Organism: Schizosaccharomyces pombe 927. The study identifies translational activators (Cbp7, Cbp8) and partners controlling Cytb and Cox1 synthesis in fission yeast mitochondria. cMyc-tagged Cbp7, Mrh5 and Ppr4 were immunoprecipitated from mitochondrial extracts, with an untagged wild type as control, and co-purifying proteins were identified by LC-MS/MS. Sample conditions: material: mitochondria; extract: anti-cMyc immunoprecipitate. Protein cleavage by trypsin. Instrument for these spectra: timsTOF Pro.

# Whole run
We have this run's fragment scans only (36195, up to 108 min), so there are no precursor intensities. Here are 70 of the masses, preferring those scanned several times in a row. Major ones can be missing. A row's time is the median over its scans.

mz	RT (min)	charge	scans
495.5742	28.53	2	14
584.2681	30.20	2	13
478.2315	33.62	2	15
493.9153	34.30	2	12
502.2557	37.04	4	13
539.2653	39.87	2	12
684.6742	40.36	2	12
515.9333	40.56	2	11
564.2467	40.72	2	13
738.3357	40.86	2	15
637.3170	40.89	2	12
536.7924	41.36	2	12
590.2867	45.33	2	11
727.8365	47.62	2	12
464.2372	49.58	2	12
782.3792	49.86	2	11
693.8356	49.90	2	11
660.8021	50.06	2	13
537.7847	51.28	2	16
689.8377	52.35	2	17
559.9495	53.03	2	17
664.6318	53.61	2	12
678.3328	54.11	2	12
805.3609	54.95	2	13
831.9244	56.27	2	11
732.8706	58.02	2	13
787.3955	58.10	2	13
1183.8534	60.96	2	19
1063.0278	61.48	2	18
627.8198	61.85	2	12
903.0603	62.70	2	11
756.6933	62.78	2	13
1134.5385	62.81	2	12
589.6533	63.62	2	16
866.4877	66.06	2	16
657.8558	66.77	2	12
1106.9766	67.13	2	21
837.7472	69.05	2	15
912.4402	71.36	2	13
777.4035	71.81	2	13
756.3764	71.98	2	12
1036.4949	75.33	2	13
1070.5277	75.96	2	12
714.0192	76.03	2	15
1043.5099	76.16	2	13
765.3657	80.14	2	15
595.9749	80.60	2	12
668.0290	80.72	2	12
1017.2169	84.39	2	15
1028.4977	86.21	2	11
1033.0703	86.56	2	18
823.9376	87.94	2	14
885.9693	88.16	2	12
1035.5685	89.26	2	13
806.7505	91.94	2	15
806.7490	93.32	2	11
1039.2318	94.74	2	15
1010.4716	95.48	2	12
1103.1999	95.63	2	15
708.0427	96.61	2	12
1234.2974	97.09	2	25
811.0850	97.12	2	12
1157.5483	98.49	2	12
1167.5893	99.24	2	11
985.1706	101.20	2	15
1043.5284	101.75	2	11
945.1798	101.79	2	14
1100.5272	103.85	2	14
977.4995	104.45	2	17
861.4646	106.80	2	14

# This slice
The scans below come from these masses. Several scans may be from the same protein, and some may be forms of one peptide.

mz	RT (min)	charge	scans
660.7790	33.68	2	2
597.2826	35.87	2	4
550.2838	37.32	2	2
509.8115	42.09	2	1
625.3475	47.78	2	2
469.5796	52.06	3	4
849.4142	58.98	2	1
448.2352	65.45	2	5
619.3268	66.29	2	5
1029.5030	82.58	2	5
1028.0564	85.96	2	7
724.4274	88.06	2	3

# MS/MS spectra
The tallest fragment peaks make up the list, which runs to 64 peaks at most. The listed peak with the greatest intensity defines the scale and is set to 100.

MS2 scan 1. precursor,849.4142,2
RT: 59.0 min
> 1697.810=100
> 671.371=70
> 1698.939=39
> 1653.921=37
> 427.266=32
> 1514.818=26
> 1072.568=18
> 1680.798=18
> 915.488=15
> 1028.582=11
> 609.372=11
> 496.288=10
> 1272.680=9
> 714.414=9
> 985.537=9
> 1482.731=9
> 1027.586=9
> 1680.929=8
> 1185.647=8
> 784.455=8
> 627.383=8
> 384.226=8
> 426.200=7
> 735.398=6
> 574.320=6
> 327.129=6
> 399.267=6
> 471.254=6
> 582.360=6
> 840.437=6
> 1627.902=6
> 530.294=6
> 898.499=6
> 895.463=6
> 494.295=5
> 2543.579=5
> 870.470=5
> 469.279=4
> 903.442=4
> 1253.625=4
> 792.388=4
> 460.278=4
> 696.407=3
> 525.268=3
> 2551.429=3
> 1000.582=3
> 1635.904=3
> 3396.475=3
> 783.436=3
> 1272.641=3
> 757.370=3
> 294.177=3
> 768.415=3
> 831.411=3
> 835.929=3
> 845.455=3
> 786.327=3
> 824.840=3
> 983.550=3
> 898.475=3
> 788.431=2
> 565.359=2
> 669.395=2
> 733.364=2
Possible sequences:
#1 NTTQDDKQSWSLFK (90%)
From: Protein phosphatase 2C homolog C10F6.17c (SPAC10F6.17c, O14189)
Peaks accounted for: 294.18 y2, 494.30 y4, 895.46 y7, 1253.63 y10, 1482.73 y12, 792.39 y13++, 733.36 y12-NH3++, 786.33 b7-NH3, 1697.81 precursor

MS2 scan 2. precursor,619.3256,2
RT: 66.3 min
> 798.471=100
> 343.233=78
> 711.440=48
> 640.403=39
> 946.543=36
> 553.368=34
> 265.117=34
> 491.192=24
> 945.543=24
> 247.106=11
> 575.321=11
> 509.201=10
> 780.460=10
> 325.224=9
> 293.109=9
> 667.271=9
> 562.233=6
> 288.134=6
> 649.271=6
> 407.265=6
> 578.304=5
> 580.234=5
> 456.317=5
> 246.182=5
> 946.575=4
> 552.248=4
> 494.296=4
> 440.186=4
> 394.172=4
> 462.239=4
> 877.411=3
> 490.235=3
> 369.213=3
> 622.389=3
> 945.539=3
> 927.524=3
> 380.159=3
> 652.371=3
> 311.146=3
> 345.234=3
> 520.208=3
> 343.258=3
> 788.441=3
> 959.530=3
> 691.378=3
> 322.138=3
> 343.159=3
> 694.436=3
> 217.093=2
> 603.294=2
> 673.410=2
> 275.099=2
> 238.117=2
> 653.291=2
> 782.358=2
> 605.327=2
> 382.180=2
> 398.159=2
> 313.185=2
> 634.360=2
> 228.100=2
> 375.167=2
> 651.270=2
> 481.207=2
Possible sequences:
#1 EYFSASPIPVK (99%)
From: Protein phosphatase 2C homolog C10F6.17c (SPAC10F6.17c, O14189)
Peaks accounted for: 246.18 y2, 343.23 y3, 456.32 y4, 553.37 y5, 640.40 y6, 711.44 y7, 798.47 y8, 945.54 y9, 440.19 b3, 325.22 y3-H2O, 622.39 y6-H2O, 780.46 y8-H2O, 927.52 y9-H2O, 275.10 b2-H2O, 509.20 b4-H2O, 580.23 b5-H2O, 667.27 b6-H2O, 877.41 b8-H2O, 265.12 a2, 343.16 int SASP, 369.21 int ASPI, 407.27 int PIPV

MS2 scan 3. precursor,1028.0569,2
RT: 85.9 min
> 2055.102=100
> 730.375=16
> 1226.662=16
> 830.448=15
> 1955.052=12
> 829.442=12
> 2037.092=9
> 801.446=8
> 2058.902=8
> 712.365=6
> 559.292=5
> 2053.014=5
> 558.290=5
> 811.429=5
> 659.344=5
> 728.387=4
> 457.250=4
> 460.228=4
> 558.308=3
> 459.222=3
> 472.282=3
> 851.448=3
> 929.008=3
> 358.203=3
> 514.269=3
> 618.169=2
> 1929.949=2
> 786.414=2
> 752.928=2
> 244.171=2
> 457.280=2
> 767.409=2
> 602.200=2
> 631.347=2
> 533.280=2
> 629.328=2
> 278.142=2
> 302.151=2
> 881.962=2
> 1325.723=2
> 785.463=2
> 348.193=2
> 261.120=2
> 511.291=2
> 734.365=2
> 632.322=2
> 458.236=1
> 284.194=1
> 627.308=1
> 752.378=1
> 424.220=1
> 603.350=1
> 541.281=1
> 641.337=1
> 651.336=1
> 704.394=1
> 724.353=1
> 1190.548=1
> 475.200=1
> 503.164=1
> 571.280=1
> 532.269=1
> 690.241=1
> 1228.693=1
Possible sequences:
#1 TPPYVTAVPEIESITVNPK (90%)
From: Protein phosphatase 2C homolog C10F6.17c (SPAC10F6.17c, O14189)
Peaks accounted for: 358.20 y3, 457.28 y4, 1226.66 y11, 1325.72 y12, 929.01 y17++, 459.22 b4, 558.29 b5, 659.34 b6, 730.38 b7, 829.44 b8, 641.34 b6-H2O, 712.37 b7-H2O, 811.43 b8-H2O, 631.35 a6, 801.45 a8, 2055.10 precursor, 629.33 int PPYVTA

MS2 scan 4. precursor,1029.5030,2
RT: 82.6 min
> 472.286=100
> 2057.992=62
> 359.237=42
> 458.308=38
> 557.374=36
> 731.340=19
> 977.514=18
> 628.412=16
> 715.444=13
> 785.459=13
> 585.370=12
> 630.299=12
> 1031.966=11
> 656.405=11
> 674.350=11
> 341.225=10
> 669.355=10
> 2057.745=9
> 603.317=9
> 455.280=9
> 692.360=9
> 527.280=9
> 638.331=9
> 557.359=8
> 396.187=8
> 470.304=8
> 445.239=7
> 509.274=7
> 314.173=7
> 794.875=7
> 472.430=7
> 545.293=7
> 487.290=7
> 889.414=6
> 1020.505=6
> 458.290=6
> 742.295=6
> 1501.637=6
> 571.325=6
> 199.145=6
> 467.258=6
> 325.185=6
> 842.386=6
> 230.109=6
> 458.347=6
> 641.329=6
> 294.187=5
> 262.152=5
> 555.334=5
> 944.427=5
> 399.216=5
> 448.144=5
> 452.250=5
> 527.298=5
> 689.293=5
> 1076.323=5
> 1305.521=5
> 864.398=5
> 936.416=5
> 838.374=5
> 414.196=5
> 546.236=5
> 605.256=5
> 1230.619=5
Possible sequences:
#1 AVLGEC[+57.0215]TPDGSWEAIPLSR (99%)
From: Protein phosphatase 2C homolog C10F6.17c (SPAC10F6.17c, O14189)
Peaks accounted for: 262.15 y2, 472.29 y4, 585.37 y5, 656.41 y6, 785.46 y7, 1230.62 y11, 794.88 y14++, 341.23 b4, 630.30 b6, 731.34 b7, 452.25 b5-H2O, 1020.51 precursor-H2O++, 2057.99 precursor, 314.17 int EAI

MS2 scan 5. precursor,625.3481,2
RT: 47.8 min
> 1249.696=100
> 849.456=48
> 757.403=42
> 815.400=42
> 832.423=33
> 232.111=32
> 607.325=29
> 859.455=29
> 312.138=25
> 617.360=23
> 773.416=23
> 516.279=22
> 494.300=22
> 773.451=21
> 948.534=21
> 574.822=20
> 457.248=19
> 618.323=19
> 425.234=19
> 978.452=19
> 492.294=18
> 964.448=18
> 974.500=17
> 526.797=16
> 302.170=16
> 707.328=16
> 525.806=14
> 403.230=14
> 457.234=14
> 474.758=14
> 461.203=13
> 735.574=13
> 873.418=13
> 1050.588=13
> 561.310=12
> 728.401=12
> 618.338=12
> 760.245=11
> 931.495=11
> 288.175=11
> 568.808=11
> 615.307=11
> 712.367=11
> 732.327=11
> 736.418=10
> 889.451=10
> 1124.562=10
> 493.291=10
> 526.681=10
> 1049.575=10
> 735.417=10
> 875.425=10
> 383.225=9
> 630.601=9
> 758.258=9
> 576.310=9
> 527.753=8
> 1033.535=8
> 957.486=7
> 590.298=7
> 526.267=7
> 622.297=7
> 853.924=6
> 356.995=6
Possible sequences:
#1 TVTVNKDGIFR (99%)
From: Protein phosphatase 2C homolog C10F6.17c (SPAC10F6.17c, O14189)
Peaks accounted for: 492.29 y4, 607.33 y5, 735.42 y6, 849.46 y7, 425.23 y7++, 948.53 y8, 474.76 y8++, 1049.58 y9, 574.82 y10++, 302.17 b3, 590.30 y5-NH3, 832.42 y7-NH3, 931.50 y8-NH3, 516.28 y9-H2O++, 383.23 b4-H2O, 1249.70 precursor

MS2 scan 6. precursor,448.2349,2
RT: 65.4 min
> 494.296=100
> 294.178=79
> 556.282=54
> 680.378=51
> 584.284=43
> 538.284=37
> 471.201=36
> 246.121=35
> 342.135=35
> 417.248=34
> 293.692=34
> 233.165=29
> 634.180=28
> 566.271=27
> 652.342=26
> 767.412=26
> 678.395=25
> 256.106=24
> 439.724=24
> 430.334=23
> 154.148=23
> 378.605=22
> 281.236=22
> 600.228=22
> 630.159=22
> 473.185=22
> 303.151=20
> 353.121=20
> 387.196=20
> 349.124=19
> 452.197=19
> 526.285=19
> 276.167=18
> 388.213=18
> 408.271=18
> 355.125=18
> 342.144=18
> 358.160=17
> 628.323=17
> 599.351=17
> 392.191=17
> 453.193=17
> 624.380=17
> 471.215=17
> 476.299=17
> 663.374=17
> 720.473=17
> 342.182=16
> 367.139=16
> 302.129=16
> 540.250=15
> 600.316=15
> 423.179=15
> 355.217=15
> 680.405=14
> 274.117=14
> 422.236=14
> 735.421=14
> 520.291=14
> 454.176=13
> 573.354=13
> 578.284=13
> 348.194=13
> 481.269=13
Relative to scan 1, this peptide measures about 802.36 Da lighter. Recurring here: that scan's y2 and y4. Shifted by that mass: scan 1's y12 to 680.38 (y5 here).
Possible sequences:
#1 QSWSLFK (98%)
From: Protein phosphatase 2C homolog C10F6.17c (SPAC10F6.17c, O14189)
Peaks accounted for: 294.18 y2, 494.30 y4, 680.38 y5, 767.41 y6, 471.20 b4-H2O, 584.28 b5-H2O, 439.72 precursor-NH3++, 348.19 int SLF

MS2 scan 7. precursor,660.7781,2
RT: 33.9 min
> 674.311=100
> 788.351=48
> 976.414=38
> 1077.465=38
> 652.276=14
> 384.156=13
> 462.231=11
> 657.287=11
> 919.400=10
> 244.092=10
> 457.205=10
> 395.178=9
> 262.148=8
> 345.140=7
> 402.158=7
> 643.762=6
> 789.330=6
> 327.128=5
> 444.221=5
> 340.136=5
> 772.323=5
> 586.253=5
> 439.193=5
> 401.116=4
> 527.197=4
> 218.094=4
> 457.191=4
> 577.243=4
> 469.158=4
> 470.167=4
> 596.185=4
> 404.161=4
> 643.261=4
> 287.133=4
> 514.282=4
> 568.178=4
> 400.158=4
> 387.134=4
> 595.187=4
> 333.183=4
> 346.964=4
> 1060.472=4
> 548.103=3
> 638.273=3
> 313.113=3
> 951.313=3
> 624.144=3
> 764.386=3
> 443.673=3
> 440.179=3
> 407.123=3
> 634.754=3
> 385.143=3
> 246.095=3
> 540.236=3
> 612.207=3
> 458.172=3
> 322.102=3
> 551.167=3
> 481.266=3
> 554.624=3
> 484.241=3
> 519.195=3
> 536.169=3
Possible sequences:
#1 DQTGMNPDEASR (99%)
From: Protein phosphatase 2C homolog C10F6.17c (SPAC10F6.17c, O14189)
Peaks accounted for: 262.15 y2, 462.23 y4, 674.31 y6, 788.35 y7, 919.40 y8, 976.41 y9, 1077.47 y10, 244.09 b2, 345.14 b3, 402.16 b4, 444.22 y4-H2O, 657.29 y6-NH3, 327.13 b3-H2O, 287.13 int QTG, 404.16 int TGMN, 458.17 int MNPD

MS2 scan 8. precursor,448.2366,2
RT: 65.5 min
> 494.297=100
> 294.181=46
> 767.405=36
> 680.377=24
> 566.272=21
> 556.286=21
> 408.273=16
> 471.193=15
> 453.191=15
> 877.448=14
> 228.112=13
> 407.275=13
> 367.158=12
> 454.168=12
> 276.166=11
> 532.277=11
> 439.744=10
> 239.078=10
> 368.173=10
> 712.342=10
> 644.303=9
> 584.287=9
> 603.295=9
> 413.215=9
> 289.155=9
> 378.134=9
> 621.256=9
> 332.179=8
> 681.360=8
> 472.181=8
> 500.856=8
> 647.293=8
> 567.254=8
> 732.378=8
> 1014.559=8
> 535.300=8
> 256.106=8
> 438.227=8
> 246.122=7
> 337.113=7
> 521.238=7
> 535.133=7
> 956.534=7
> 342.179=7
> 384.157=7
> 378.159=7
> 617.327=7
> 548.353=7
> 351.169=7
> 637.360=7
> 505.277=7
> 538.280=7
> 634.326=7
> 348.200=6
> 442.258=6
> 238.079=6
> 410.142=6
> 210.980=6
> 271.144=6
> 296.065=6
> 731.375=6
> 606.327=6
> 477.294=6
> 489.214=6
Same precursor as scan 6 and at about the same time. The peaks in common include scan 6's y2, y4, y5 and y6.
Possible sequences:
#1 QSWSLFK (99%)
From: Protein phosphatase 2C homolog C10F6.17c (SPAC10F6.17c, O14189)
Peaks accounted for: 294.18 y2, 494.30 y4, 680.38 y5, 767.41 y6, 489.21 b4, 332.18 y5-NH3++, 472.18 b4-NH3, 584.29 b5-H2O

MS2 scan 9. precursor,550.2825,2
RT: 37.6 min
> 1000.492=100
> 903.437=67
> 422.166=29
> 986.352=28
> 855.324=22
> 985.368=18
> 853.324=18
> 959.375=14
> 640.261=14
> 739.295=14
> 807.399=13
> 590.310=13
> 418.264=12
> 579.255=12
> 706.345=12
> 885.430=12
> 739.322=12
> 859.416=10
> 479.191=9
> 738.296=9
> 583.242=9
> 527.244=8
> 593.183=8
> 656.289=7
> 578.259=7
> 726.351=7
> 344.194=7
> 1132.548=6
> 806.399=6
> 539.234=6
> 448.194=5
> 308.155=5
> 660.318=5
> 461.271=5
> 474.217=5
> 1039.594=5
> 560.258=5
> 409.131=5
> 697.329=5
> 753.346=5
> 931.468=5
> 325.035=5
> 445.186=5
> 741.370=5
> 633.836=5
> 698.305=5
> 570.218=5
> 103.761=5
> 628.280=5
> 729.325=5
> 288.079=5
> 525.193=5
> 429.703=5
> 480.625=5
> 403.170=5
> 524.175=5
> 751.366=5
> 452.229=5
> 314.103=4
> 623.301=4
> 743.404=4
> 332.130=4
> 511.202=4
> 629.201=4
Possible sequences:
#1 VPPTDGDGITK (99%)
From: Protein phosphatase 2C homolog C10F6.17c (SPAC10F6.17c, O14189)
Peaks accounted for: 418.26 y4, 590.31 y6, 903.44 y9, 452.23 y9++, 1000.49 y10, 739.32 b8, 885.43 y9-H2O, 288.08 int DGD

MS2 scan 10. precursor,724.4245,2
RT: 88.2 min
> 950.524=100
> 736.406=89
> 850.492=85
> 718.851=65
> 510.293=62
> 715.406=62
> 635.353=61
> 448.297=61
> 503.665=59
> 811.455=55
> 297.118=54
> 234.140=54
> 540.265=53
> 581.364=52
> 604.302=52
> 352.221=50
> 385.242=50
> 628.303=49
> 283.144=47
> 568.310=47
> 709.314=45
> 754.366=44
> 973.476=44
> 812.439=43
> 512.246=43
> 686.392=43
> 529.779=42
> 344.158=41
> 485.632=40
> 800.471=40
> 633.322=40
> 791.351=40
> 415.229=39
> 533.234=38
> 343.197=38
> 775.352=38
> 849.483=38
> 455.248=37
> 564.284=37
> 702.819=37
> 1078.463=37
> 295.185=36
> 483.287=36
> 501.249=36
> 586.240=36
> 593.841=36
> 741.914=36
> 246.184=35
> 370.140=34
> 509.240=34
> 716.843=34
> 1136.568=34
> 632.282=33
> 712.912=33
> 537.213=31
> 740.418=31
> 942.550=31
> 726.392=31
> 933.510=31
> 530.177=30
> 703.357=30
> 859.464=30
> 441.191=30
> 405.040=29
Possible sequences:
#1 ISALLTLTYPISR (90%)
From: Protein phosphatase 2C homolog C10F6.17c (SPAC10F6.17c, O14189)
Peaks accounted for: 635.35 y5, 736.41 y6, 849.48 y7, 950.52 y8, 385.24 b4, 933.51 y8-NH3, 581.36 b6-H2O

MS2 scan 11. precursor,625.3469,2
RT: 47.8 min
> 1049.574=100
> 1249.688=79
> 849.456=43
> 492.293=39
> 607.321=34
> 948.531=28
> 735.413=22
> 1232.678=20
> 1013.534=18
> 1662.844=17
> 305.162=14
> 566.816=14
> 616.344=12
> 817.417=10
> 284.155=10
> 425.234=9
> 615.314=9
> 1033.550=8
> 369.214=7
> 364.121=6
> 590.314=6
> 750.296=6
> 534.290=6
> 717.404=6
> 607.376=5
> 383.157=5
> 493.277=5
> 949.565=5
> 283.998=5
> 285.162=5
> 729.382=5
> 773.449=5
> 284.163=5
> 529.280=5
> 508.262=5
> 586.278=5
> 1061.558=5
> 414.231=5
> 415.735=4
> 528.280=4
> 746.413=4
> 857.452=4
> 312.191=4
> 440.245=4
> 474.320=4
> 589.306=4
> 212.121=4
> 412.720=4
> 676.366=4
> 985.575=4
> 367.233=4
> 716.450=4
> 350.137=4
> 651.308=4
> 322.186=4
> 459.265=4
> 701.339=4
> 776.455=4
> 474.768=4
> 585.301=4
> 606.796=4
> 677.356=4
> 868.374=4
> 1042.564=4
The same precursor as scan 5 and at about the same time. Recurring here: that scan's y4, y5, y6, y7, y7++, y8, y8++ and y9.
Possible sequences:
#1 TVTVNKDGIFR (99%)
From: Protein phosphatase 2C homolog C10F6.17c (SPAC10F6.17c, O14189)
Peaks accounted for: 322.19 y2, 492.29 y4, 607.32 y5, 735.41 y6, 849.46 y7, 425.23 y7++, 948.53 y8, 474.77 y8++, 1049.57 y9, 305.16 y2-NH3, 589.31 y5-H2O, 717.40 y6-H2O, 284.16 b3-H2O, 529.28 b10-H2O++, 616.34 precursor-H2O++, 1249.69 precursor

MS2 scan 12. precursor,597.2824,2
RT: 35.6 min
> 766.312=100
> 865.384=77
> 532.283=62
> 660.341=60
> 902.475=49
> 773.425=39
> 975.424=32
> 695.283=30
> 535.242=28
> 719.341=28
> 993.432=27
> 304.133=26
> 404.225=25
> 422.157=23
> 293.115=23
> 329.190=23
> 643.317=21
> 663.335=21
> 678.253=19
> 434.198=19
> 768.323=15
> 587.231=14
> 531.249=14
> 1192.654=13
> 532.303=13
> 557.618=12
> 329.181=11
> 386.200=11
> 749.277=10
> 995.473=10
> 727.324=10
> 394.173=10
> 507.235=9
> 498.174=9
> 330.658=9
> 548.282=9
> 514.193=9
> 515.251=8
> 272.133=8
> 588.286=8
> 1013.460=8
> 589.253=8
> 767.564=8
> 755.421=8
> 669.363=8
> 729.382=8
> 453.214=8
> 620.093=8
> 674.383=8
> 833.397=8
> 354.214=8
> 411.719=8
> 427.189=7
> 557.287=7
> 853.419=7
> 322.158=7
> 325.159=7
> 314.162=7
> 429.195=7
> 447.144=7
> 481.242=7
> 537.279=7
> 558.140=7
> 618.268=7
Possible sequences:
#1 SLQVAC[+57.0215]TGDSR (99%)
From: Protein phosphatase 2C homolog C10F6.17c (SPAC10F6.17c, O14189)
Peaks accounted for: 434.20 y4, 535.24 y5, 695.28 y6, 766.31 y7, 865.38 y8, 993.43 y9, 329.18 b3, 678.25 y6-NH3, 749.28 y7-NH3, 975.42 y9-H2O, 588.29 precursor-H2O++

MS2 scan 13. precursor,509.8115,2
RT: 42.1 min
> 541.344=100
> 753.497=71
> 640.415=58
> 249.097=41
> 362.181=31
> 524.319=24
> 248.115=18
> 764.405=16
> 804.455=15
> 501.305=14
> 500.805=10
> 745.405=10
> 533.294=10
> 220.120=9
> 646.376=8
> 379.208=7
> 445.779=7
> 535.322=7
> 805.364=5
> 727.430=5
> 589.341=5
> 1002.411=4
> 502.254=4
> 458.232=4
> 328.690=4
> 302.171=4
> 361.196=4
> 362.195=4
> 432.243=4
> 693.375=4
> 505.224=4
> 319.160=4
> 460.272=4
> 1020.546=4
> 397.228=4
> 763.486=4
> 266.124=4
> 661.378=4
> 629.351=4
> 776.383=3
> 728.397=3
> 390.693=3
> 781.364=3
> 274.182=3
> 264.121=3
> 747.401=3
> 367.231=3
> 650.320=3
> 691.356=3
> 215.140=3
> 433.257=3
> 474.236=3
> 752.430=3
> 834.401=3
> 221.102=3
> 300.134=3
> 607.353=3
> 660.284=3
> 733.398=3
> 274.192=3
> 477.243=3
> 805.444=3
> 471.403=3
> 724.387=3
Possible sequences:
#1 QHLVPAVVR (99%)
From: Protein phosphatase 2C homolog C10F6.17c (SPAC10F6.17c, O14189)
Peaks accounted for: 541.34 y5, 640.42 y6, 753.50 y7, 445.78 y8++, 266.12 b2, 379.21 b3, 524.32 y5-NH3, 248.12 b2-H2O, 249.10 b2-NH3, 361.20 b3-H2O, 362.18 b3-NH3, 460.27 b4-H2O, 727.43 b7-H2O, 500.81 precursor-H2O++, 501.31 precursor-NH3++, 367.23 int VPAV
Another precursor seems to contribute: SQASLTLDGK, 2+, precursor 510.27. Ions: 319.16 y3, 432.24 y4, 533.29 y5, 646.38 y6

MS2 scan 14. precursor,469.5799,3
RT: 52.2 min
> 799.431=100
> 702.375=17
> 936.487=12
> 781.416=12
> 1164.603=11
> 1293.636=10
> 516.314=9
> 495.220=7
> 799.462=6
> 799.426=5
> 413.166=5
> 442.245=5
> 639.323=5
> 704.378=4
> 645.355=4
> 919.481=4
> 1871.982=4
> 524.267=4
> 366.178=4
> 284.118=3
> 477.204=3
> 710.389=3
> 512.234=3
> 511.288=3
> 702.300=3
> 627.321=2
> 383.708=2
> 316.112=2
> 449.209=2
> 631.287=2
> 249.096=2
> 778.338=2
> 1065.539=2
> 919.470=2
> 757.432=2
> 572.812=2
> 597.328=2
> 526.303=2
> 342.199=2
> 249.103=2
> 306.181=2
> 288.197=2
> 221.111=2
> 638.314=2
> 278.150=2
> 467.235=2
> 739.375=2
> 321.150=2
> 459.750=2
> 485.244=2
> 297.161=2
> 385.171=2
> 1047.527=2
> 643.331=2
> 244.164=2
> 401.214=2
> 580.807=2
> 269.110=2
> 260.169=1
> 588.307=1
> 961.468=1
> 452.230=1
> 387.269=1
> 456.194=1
Possible sequences:
#1 LEVEHPGEEVLR (99%)
From: Protein phosphatase 2C homolog C10F6.17c (SPAC10F6.17c, O14189)
Peaks accounted for: 387.27 y3, 516.31 y4, 645.36 y5, 702.38 y6, 799.43 y7, 936.49 y8, 1065.54 y9, 1164.60 y10, 1293.64 y11, 342.20 b3, 781.42 y7-H2O, 919.47 y8-NH3, 459.75 y8-H2O++, 1047.53 y9-H2O, 524.27 y9-H2O++, 638.31 y11-H2O++, 316.11 int GEE, 366.18 int VEH, 413.17 int PGEE, 495.22 int EVEH, 512.23 int PGEEV

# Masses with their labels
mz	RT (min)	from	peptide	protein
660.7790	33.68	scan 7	DQTGMNPDEASR	SPAC10F6.17c
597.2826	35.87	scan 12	SLQVAC[+57.0215]TGDSR	SPAC10F6.17c
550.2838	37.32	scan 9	VPPTDGDGITK	SPAC10F6.17c
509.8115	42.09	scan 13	QHLVPAVVR	SPAC10F6.17c
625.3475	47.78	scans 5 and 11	TVTVNKDGIFR	SPAC10F6.17c
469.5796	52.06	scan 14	LEVEHPGEEVLR	SPAC10F6.17c
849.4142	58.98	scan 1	NTTQDDKQSWSLFK	SPAC10F6.17c
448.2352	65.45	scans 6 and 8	QSWSLFK	SPAC10F6.17c
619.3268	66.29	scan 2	EYFSASPIPVK	SPAC10F6.17c
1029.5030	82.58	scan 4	AVLGEC[+57.0215]TPDGSWEAIPLSR	SPAC10F6.17c
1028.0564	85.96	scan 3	TPPYVTAVPEIESITVNPK	SPAC10F6.17c
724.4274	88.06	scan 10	ISALLTLTYPISR	SPAC10F6.17c

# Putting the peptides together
- Scans 1, 2, 3, 4, 5, 6, 7, 8, 9, 10, 11, 12, 13 and 14: 12 peptides of Protein phosphatase 2C homolog C10F6.17c (SPAC10F6.17c, O14189). These scans cover residues 57-67, 75-85, 134-142, 220-273, 305-334, 375-388 and 414-426 of its 444 residues.